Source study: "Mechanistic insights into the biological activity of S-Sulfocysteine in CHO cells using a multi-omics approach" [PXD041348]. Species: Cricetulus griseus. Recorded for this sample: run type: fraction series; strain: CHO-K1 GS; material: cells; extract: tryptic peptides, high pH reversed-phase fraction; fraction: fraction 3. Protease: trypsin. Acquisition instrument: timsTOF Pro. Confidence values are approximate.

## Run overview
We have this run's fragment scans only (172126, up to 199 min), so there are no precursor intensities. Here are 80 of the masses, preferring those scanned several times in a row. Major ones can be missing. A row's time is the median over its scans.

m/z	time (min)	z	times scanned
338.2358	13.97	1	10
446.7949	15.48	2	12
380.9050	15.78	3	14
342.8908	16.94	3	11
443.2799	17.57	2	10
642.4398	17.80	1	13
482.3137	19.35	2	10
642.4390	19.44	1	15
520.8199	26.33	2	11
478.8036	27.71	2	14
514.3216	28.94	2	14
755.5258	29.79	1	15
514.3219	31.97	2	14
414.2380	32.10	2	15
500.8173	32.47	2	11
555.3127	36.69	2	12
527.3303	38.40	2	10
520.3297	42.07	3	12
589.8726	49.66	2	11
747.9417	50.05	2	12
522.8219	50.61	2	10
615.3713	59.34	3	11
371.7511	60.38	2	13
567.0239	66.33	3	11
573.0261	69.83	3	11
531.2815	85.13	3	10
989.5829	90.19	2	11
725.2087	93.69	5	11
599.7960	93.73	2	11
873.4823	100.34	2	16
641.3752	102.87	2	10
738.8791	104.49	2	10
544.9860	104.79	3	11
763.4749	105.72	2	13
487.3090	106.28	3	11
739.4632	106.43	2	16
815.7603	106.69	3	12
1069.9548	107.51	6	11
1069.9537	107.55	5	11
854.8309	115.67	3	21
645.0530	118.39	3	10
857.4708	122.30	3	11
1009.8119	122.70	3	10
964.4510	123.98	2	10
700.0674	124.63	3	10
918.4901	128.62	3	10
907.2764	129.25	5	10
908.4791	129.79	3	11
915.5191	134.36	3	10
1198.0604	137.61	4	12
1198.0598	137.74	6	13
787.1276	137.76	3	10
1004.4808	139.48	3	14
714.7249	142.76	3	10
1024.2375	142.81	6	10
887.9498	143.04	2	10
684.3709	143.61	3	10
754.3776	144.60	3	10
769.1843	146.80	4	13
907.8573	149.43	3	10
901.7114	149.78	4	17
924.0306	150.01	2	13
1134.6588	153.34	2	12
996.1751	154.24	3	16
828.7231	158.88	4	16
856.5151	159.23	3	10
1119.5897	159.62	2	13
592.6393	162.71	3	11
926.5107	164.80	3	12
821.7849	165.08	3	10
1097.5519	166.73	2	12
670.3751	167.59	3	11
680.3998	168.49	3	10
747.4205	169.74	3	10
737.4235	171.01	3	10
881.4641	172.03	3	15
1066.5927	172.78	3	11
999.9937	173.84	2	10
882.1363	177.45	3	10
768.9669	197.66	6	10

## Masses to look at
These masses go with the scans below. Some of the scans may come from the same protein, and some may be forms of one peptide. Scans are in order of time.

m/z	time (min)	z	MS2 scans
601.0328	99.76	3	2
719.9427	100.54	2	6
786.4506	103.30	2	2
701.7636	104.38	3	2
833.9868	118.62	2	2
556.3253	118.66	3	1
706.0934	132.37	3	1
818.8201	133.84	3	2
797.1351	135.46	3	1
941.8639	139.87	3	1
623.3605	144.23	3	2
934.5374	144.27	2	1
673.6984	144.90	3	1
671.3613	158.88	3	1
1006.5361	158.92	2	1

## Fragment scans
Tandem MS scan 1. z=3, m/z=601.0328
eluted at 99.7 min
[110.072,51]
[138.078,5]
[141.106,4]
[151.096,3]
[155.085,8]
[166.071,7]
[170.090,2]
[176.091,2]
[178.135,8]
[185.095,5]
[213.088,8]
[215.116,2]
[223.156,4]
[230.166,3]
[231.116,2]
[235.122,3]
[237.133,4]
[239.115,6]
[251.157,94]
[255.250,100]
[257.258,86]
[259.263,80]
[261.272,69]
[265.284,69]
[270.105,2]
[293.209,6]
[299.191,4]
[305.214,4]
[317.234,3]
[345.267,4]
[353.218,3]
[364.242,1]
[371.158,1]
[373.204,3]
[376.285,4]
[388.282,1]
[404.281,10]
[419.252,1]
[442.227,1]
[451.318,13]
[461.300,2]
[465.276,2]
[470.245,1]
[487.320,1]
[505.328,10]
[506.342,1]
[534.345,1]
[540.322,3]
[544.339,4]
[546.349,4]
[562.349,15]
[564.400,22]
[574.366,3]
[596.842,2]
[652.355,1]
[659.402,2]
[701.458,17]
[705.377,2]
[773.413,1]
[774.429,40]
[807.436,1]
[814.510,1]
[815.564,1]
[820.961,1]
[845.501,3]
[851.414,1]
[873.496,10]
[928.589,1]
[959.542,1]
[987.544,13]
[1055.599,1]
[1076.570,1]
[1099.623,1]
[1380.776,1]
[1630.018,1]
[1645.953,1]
Fragment matches: 110.07 = imm(H), 270.11 = GPD internal, 305.21 = intact tag, 376.29 = a1, 404.28 = b1, 442.23 = DVNL internal, 451.32 = y1, 487.32 = b2-H2O, 505.33 = b2, 544.34 = b3-H2O, 562.35 = b3, 564.40 = y2, 659.40 = b4, 701.46 = y3, 774.43 = b5, 845.50 = a6, 873.50 = b6, 928.59 = y5, 959.54 = a7, 987.54 = b7, 1380.78 = y10-NH3
Peptide: (+304.21)-VTGPDVNLHLK(+304.21) (very high, 99%)

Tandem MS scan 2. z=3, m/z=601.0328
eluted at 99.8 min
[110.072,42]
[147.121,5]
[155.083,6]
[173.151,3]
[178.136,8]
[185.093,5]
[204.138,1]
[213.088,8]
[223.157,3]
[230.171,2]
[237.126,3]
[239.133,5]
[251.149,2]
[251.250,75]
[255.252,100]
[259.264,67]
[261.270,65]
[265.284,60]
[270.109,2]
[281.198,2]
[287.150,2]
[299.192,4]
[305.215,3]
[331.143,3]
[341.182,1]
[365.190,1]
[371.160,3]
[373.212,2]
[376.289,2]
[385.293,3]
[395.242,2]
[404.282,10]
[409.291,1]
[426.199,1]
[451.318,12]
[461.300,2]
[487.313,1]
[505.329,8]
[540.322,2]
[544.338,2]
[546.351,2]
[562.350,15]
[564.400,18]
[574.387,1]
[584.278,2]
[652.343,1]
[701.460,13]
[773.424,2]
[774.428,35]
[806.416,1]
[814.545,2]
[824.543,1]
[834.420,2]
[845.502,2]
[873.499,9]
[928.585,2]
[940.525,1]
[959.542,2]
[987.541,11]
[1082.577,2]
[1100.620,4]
Same precursor as scan 1 and at about the same time. The peaks in common include that scan's b3, b5, b6, b7, y1, y2, y3 and y5.
Fragment matches: 110.07 = imm(H), 270.11 = GPD internal, 305.22 = intact tag, 365.19 = NLH internal, 376.29 = a1, 404.28 = b1, 426.20 = PDVN internal, 451.32 = y1, 487.31 = b2-H2O, 505.33 = b2, 544.34 = b3-H2O, 562.35 = b3, 564.40 = y2, 701.46 = y3, 774.43 = b5, 814.55 = y4, 845.50 = a6, 873.50 = b6, 928.59 = y5, 959.54 = a7, 987.54 = b7, 1100.62 = b8
Peptide: (+304.21)-VTGPDVNLHLK(+304.21) (very high, 99%)

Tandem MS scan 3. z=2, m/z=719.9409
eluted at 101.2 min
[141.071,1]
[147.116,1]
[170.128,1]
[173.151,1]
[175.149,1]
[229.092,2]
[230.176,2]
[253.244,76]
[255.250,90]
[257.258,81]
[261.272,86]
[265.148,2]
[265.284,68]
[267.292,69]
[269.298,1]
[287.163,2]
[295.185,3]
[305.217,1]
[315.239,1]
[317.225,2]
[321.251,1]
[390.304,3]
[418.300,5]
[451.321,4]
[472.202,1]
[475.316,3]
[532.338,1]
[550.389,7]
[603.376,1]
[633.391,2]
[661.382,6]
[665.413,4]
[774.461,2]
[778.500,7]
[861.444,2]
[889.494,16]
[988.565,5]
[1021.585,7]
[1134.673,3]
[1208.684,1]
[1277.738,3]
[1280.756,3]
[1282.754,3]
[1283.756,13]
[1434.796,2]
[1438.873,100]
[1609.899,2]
Fragment matches: 305.22 = intact tag, 390.30 = a1, 418.30 = b1, 451.32 = y1, 475.32 = b2, 532.34 = b3, 550.39 = y2, 633.39 = a4, 661.38 = b4, 665.41 = y3, 774.46 = b5, 778.50 = y4, 889.49 = b6, 988.57 = b7, 1021.59 = y7, 1438.87 = precursor
Peptide: (+304.21)-LGGELDVK(+304.21) (high, 90%)

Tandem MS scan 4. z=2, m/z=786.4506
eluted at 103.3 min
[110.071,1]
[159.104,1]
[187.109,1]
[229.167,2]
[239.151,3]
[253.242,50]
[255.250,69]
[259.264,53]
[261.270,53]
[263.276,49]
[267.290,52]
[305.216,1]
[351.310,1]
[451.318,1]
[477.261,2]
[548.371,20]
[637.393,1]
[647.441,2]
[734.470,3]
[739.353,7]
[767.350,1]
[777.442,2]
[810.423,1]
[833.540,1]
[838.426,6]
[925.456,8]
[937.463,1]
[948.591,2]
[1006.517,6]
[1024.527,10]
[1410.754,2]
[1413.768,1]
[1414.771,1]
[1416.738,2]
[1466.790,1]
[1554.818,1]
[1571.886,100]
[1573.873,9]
Fragment matches: 305.22 = intact tag, 451.32 = y1, 477.26 = b2, 548.37 = y2, 647.44 = y3, 734.47 = y4, 739.35 = b4, 777.44 = precursor-H2O²⁺, 833.54 = y5, 838.43 = b5, 925.46 = b6, 1006.52 = b7-H2O, 1024.53 = b7, 1571.89 = precursor
Peptide: (+304.21)-GDFDVSVPK(+304.21) (high, 90%)

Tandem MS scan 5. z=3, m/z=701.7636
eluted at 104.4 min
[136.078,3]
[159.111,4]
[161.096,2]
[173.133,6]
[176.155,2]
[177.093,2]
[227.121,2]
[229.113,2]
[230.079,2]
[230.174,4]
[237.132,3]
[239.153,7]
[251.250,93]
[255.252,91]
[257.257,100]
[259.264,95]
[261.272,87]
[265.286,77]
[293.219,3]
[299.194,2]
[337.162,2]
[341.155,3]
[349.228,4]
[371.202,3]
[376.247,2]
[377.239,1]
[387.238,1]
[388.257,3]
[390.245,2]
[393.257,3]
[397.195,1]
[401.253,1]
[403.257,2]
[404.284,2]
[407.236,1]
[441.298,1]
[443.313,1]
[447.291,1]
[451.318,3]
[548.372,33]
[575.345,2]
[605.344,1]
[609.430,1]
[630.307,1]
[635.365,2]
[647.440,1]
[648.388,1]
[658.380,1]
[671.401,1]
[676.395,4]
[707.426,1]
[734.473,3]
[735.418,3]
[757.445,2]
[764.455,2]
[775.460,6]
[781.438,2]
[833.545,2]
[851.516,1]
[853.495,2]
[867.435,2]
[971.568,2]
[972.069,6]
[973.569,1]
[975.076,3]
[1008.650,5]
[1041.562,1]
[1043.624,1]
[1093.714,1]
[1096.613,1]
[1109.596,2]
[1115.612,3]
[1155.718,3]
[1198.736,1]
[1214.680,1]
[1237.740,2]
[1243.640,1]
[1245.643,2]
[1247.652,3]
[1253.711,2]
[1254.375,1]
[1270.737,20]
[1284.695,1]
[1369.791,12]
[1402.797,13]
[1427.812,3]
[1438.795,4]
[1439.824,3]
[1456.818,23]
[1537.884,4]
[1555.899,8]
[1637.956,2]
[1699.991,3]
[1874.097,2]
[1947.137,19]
Compared with scan 4, the neutral mass is about 531.38 Da heavier. Recurring here: that scan's y1, y2, y3, y4 and y5. Shifted by that mass: that scan's b2 to 1008.65 (b4 here), b4 to 1270.74 (b6 here), b5 to 1369.79 (b7 here), b6 to 1456.82 (b8 here), b7 to 1555.90 (b9 here).
Fragment matches: 404.28 = b1, 451.32 = y1, 548.37 = y2, 647.44 = y3, 676.40 = b7-H2O²⁺, 734.47 = y4, 833.55 = y5, 1008.65 = b4, 1155.72 = b5, 1253.71 = b6-NH3, 1270.74 = b6, 1369.79 = b7, 1438.80 = b8-H2O, 1439.82 = b8-NH3, 1456.82 = b8, 1537.88 = b9-H2O, 1555.90 = b9, 1699.99 = y10
Peptide: (+304.21)-VK(+304.21)GDFDVSVPK(+304.21) (very high, 99%)

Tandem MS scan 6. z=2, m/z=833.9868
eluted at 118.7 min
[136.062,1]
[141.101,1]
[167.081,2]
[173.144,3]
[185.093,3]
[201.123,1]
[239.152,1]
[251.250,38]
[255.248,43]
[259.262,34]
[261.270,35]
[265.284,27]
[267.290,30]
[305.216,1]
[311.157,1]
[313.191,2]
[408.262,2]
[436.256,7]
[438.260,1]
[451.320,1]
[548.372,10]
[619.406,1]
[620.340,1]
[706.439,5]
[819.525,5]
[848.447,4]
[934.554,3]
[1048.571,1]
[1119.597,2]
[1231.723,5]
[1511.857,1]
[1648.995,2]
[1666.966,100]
Fragment matches: 305.22 = intact tag, 408.26 = a1, 436.26 = b1, 451.32 = y1, 548.37 = y2, 619.41 = y3, 620.34 = b3, 706.44 = y4, 819.53 = y5, 848.45 = b5, 934.55 = y6, 1048.57 = b7, 1119.60 = b8, 1231.72 = y9, 1666.97 = precursor
Peptide: (+304.21)-MPSLDISAPK(+304.21) (high, 90%)

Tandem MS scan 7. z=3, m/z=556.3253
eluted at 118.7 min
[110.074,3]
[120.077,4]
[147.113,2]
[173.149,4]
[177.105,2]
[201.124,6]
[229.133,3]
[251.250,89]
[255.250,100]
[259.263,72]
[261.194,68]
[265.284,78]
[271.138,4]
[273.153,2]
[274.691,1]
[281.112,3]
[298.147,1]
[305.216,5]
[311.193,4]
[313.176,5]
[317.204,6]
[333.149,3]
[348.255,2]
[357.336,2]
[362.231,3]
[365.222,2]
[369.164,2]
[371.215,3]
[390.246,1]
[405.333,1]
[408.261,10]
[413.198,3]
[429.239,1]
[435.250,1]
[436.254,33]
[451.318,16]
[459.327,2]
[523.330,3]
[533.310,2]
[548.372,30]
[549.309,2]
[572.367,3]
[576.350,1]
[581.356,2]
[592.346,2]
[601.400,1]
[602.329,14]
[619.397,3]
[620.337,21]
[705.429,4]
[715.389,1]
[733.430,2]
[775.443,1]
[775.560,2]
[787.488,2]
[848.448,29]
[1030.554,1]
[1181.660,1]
The same neutral mass as scan 6, in a different charge state and at about the same time. Recurring here: scan 6's b1, b3, b5, y1 and y2.
Fragment matches: 274.69 = y2²⁺, 305.22 = intact tag, 408.26 = a1, 436.25 = b1, 451.32 = y1, 533.31 = b2, 548.37 = y2, 592.35 = a3, 601.40 = y3-H2O, 602.33 = b3-H2O, 620.34 = b3, 705.43 = a4, 733.43 = b4, 848.45 = b5, 1030.55 = b7-H2O
Peptide: (+304.21)-MPSLDISAPK(+304.21) (very high, 99%)

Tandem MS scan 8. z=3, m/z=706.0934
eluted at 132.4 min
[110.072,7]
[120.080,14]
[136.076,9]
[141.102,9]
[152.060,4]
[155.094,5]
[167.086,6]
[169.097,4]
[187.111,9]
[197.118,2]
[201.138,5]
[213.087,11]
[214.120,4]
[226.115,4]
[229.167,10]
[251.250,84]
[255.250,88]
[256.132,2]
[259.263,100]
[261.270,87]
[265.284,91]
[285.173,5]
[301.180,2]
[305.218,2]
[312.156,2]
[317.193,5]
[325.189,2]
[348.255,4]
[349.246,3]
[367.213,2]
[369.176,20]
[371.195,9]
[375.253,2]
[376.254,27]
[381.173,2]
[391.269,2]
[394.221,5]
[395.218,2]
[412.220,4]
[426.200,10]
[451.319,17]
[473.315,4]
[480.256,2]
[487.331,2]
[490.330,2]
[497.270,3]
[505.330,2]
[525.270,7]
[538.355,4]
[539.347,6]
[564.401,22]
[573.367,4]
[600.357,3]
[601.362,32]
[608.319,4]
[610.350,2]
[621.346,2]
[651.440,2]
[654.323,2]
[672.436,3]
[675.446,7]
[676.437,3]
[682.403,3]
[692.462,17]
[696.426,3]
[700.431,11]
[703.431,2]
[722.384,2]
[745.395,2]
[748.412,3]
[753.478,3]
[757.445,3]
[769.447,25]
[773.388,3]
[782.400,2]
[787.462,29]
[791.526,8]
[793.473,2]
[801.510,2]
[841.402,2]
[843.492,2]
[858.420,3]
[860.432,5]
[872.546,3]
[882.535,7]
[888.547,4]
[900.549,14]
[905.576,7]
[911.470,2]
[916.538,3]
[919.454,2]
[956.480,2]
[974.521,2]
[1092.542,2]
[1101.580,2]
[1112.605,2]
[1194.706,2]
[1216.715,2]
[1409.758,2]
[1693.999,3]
Fragment matches: 312.16 = PDV internal, 325.19 = PQV internal, 348.26 = a1, 376.25 = b1, 412.22 = PQVS internal, 426.20 = PDVN internal, 451.32 = y1, 525.27 = PDVNV internal, 564.40 = y2, 573.37 = a3, 600.36 = y8-NH3²⁺, 601.36 = b3, 672.44 = a4, 675.45 = y3-NH3, 692.46 = y3, 700.43 = b4, 769.45 = b5-H2O, 787.46 = b5, 791.53 = y4, 872.55 = a6, 882.54 = b6-H2O, 888.55 = y5-NH3, 900.55 = b6, 905.58 = y5, 1112.61 = b8, 1216.72 = y8
Peptide: (+304.21)-APQVSIPDVNVQLK(+304.21) (very high, 99%)

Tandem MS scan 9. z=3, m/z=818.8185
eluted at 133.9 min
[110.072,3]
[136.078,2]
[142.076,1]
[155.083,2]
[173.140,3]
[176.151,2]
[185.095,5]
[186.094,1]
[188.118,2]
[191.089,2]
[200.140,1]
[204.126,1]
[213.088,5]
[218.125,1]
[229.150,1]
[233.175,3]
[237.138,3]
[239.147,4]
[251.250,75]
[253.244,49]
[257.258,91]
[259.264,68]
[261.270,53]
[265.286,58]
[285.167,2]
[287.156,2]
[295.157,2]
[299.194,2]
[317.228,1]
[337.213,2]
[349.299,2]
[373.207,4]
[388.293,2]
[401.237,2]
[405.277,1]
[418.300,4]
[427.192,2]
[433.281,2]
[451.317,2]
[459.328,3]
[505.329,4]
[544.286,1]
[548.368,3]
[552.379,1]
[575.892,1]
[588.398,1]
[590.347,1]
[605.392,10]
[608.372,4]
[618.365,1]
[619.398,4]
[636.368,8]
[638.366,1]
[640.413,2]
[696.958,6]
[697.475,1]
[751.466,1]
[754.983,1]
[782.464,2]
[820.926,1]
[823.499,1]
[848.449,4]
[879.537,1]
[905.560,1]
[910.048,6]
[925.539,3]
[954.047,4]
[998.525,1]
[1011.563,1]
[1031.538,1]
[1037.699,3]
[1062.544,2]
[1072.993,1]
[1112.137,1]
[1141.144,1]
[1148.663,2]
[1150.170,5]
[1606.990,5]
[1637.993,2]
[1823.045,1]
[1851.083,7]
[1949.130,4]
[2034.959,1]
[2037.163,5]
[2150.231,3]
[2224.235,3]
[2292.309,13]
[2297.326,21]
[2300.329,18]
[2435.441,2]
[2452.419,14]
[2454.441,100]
Fragment matches: 418.30 = b1, 451.32 = y1, 505.33 = b2, 548.37 = y2, 575.89 = y5²⁺, 605.39 = y3, 608.37 = a3, 618.37 = b3-H2O, 636.37 = b3, 640.41 = y6²⁺, 696.96 = y7²⁺, 848.45 = b5, 910.05 = y11²⁺, 925.54 = b11²⁺, 954.05 = b12²⁺, 1037.70 = y4, 1062.54 = b7, 1606.99 = y9, 2037.16 = y13, 2454.44 = precursor
Peptide: (+304.21)-ISMPDVDLELK(+304.21)GPK(+304.21) (high, 90%)

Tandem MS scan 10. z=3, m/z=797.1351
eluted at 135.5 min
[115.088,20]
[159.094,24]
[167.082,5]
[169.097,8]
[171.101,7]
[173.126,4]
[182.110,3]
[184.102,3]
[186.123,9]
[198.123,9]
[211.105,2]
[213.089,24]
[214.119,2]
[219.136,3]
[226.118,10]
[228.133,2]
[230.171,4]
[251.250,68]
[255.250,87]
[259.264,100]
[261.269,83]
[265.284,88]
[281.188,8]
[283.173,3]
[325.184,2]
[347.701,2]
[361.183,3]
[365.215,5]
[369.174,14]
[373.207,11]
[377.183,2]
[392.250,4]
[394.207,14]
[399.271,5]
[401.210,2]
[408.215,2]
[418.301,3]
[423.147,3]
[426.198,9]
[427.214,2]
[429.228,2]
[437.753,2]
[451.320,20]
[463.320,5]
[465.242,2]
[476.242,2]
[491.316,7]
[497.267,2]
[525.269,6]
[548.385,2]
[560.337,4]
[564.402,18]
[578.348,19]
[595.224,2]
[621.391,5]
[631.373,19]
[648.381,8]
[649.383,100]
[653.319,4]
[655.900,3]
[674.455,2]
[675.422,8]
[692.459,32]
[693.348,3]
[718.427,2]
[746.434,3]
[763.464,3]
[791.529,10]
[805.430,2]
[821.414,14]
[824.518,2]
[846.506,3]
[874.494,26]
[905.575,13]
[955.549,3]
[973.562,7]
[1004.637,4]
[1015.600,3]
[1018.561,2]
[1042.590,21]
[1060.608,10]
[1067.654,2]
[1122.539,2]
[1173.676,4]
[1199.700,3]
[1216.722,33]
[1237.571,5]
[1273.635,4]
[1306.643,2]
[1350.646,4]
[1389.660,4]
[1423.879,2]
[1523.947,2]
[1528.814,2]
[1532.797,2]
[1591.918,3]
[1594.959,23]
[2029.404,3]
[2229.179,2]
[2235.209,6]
Compared with scan 8, this peptide measures about 273.13 Da heavier. Shared peaks include that scan's y1, y2, y3, y4, y5 and y8. Moved by the same mass: that scan's b1 to 649.38 (b4 here), b3 to 874.49 (b6 here), b4 to 973.56 (b7 here), b5 to 1060.61 (b8 here), b6 to 1173.68 (b9 here).
Fragment matches: 325.18 = PQV internal, 392.25 = b1, 426.20 = PDVN internal, 451.32 = y1, 463.32 = a2, 491.32 = b2, 525.27 = PDVNV internal, 560.34 = y7²⁺, 564.40 = y2, 578.35 = b3, 621.39 = a4, 631.37 = b4-H2O, 649.38 = b4, 674.46 = y3-H2O, 692.46 = y3, 746.43 = b5, 791.53 = y4, 874.49 = b6, 905.58 = y5, 955.55 = b7-H2O, 973.56 = b7, 1004.64 = y6, 1042.59 = b8-H2O, 1060.61 = b8, 1173.68 = b9, 1199.70 = y8-NH3, 1216.72 = y8
Peptide: (+304.21)-SVSAPQVSIPDVNVQLK(+304.21) (very high, 99%)

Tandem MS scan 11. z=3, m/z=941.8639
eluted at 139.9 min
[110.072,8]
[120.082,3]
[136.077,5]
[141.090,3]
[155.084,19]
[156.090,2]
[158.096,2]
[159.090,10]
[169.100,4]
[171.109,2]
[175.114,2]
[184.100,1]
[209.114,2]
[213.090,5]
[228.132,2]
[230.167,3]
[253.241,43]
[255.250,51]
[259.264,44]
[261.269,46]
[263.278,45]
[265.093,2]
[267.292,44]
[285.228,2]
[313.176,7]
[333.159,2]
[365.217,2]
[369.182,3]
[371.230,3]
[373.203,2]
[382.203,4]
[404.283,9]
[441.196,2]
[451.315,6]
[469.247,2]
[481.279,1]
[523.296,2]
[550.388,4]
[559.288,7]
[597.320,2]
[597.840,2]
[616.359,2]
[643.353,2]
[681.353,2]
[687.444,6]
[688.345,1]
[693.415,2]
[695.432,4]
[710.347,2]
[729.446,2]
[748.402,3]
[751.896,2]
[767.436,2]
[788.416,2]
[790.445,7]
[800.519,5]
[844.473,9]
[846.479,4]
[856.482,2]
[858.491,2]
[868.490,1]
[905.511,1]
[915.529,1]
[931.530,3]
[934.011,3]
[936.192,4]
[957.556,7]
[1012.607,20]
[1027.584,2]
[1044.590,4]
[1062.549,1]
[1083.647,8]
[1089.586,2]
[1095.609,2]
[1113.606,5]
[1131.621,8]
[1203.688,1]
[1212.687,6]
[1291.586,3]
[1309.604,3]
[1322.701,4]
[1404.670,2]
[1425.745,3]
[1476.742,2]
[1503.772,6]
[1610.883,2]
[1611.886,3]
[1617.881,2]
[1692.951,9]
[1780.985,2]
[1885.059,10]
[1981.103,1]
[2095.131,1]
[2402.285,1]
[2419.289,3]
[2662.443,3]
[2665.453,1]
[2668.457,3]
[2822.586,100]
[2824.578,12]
Fragment matches: 110.07 = imm(H), 404.28 = b1, 451.32 = y1, 550.39 = y2, 597.84 = y8-H2O²⁺, 616.36 = b3, 687.44 = y3, 729.45 = b4, 800.52 = y4, 844.47 = b5, 934.01 = y15²⁺, 936.19 = precursor-NH3³⁺, 957.56 = b6, 1012.61 = y6, 1044.59 = b7, 1083.65 = y7, 1095.61 = y18-H2O²⁺, 1113.61 = b8-H2O, 1131.62 = b8, 1212.69 = y8, 1611.89 = b13, 1692.95 = y13, 2095.13 = y17, 2402.29 = y20-H2O
Peptide: (+304.21)-VPDLDISSPGINVEAPDIHVK(+304.21) (very high, 99%)

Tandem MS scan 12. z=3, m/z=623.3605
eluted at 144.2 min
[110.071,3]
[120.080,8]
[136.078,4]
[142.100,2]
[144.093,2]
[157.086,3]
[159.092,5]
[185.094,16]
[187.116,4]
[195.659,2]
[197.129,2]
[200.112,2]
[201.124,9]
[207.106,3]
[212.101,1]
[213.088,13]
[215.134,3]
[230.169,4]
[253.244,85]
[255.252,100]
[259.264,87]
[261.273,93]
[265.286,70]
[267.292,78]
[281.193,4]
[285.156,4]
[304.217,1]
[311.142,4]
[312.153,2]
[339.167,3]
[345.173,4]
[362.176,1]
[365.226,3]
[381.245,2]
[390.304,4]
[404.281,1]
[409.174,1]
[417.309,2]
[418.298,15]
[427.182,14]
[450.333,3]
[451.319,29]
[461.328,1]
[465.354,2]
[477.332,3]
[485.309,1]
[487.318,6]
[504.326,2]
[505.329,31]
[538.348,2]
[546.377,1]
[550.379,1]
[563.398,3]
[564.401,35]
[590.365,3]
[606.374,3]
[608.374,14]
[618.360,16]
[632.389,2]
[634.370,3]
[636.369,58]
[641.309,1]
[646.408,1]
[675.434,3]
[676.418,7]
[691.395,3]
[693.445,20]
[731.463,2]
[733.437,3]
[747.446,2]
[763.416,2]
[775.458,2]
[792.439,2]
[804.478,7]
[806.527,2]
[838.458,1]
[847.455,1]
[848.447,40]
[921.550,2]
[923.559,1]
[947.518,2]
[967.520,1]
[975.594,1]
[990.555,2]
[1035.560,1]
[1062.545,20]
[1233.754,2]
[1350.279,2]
Relative to scan 9, the neutral mass is about 586.37 Da lighter. Shared peaks include that scan's b1, b2, b3, b5, b7 and y1.
Fragment matches: 312.15 = PDV internal, 390.30 = a1, 418.30 = b1, 427.18 = PDVD internal, 451.32 = y1, 477.33 = a2, 487.32 = b2-H2O, 505.33 = b2, 564.40 = y2, 608.37 = a3, 618.36 = b3-H2O, 636.37 = b3, 675.43 = y3-H2O, 676.42 = y3-NH3, 693.45 = y3, 806.53 = y4, 848.45 = b5, 921.55 = y5, 947.52 = b6, 1062.55 = b7
Peptide: (+304.21)-ISMPDVDLELK(+304.21) (very high, 99%)

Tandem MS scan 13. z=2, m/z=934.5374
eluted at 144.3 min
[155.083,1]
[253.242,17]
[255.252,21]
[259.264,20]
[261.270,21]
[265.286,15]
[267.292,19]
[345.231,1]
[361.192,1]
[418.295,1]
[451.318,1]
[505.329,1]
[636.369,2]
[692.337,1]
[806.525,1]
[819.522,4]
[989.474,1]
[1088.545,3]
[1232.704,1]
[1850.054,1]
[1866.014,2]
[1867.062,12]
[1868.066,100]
Same neutral mass as scan 12, at another charge and at about the same time. Recurring here: scan 12's b1, b2, b3, y1 and y4.
Fragment matches: 418.30 = b1, 451.32 = y1, 505.33 = b2, 636.37 = b3, 806.53 = y4, 1232.70 = y8, 1868.07 = precursor
Peptide: (+304.21)-ISMPDVDLELK(+304.21) (high, 90%)
Looks chimeric with: (+304.21)-EEEPEAVLPGAQPTLIPAISK(+304.21) (3+), giving 692.34 = b3, 819.52 = y5, 989.47 = b6, 1088.55 = b7

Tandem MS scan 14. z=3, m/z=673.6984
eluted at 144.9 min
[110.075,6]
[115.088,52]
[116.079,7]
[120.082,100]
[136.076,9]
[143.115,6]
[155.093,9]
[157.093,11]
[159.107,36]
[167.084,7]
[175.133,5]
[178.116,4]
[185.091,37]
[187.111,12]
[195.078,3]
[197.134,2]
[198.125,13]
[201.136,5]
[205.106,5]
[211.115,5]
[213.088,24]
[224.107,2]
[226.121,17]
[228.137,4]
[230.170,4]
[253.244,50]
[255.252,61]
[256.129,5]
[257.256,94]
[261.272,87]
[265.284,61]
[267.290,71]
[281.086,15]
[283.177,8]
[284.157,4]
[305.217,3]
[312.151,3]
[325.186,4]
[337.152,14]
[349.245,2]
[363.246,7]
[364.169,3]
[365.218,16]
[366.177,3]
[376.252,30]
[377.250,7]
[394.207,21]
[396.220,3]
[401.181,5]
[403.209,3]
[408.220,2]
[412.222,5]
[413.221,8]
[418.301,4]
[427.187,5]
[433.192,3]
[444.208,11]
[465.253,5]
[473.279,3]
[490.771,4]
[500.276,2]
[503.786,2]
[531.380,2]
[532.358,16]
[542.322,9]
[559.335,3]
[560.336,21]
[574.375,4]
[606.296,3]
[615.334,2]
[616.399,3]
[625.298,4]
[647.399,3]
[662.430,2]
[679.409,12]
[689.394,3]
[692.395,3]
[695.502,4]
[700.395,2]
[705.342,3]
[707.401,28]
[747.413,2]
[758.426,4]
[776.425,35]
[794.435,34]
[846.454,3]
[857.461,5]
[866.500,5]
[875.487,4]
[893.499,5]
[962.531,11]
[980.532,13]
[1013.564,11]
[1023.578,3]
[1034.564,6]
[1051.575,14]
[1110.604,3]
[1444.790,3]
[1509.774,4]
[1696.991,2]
Fragment matches: 120.08 = imm(F), 256.13 = SAP internal, 325.19 = PQV internal, 376.25 = b1, 396.22 = APQV internal, 427.19 = y4-NH3, 444.21 = y4, 542.32 = b3-H2O, 560.34 = b3, 679.41 = a4, 689.39 = b4-H2O, 707.40 = b4, 776.43 = b5-H2O, 794.44 = b5, 875.49 = b6-H2O, 893.50 = b6, 962.53 = b7-H2O, 980.53 = b7, 1023.58 = a8, 1051.58 = b8, 1444.79 = b12-H2O
Peptide: (+304.21)-APSFSVSAPQVSIPDVN (very high, 99%)

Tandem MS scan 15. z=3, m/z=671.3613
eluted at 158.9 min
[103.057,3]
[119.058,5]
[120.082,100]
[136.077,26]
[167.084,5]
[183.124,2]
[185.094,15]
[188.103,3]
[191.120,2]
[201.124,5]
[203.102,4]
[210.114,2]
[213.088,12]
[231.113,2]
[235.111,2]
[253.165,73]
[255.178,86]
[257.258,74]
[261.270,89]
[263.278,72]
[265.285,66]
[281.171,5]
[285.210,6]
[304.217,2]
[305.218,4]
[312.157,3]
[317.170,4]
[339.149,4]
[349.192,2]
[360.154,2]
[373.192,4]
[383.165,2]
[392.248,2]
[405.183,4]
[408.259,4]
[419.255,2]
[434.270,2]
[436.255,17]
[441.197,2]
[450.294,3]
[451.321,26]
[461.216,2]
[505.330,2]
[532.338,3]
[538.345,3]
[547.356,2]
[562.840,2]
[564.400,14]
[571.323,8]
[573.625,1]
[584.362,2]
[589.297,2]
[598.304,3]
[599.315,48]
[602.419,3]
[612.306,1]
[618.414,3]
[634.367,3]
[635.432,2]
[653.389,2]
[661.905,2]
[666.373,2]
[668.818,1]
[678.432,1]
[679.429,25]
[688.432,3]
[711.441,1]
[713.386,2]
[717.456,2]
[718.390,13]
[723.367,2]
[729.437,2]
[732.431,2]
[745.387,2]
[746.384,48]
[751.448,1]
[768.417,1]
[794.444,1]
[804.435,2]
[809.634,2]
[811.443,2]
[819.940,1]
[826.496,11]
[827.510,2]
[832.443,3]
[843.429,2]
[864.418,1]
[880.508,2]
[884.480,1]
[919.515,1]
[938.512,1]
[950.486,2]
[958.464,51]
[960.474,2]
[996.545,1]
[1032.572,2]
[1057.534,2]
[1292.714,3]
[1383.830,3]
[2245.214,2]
Fragment matches: 120.08 = imm(F), 136.08 = imm(Y), 312.16 = PDV internal, 360.15 = FPD internal, 408.26 = a1, 436.26 = b1, 441.20 = PDVE internal, 451.32 = y1, 564.40 = y2, 571.32 = a2, 599.32 = b2, 679.43 = y3, 718.39 = a3, 746.38 = b3, 826.50 = y4, 843.43 = b4, 938.51 = y5-NH3, 958.46 = b5, 1057.53 = b6
Peptide: (+304.21)-MYFPDVEFDIK(+304.21) (very high, 99%)

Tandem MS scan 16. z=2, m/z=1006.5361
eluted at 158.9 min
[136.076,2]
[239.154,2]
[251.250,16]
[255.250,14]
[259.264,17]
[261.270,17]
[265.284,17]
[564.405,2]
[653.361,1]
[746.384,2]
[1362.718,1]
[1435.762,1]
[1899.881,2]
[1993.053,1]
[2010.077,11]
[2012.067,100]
Fragment matches: 136.08 = imm(Y), 564.41 = y2, 746.38 = b3, 2012.07 = precursor
Peptide: (+304.21)-MYFPDVEFDIK(+304.21) (low, 60%)

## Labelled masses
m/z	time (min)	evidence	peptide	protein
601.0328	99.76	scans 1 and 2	(+304.21)-VTGPDVNLHLK(+304.21)	Ahnak
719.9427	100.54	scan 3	(+304.21)-LGGELDVK(+304.21)	Ahnak
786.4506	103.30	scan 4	(+304.21)-GDFDVSVPK(+304.21)	Ahnak
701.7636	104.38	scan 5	(+304.21)-VK(+304.21)GDFDVSVPK(+304.21)	Ahnak
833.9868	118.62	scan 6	(+304.21)-MPSLDISAPK(+304.21)	Ahnak
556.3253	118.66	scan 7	(+304.21)-MPSLDISAPK(+304.21)	Ahnak
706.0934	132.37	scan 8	(+304.21)-APQVSIPDVNVQLK(+304.21)	Ahnak
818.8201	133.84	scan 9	(+304.21)-ISMPDVDLELK(+304.21)GPK(+304.21)	Ahnak
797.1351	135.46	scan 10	(+304.21)-SVSAPQVSIPDVNVQLK(+304.21)	Ahnak
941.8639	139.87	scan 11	(+304.21)-VPDLDISSPGINVEAPDIHVK(+304.21)	Ahnak
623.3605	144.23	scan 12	(+304.21)-ISMPDVDLELK(+304.21)	Ahnak
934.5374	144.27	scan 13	(+304.21)-ISMPDVDLELK(+304.21)	Ahnak
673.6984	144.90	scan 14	(+304.21)-APSFSVSAPQVSIPDVN	Ahnak
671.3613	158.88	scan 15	(+304.21)-MYFPDVEFDIK(+304.21)	Ahnak
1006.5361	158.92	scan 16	(+304.21)-MYFPDVEFDIK(+304.21) (uncertain)	Ahnak, if the peptide is right

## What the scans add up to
- Scans 1, 2, 3, 4, 5, 6, 7, 8, 9, 10, 11, 12, 13, 14 and 15: 12 peptides of Neuroblast differentiation-associated protein AHNAK isoform X20 (Ahnak, A0A9J7GVT0). These scans cover residues 4528-4552, 4585-4605, 4616-4623, 4768-4778, 4799-4819 and 4864-4884 of its 5551 residues. Scan 16 may belong here too.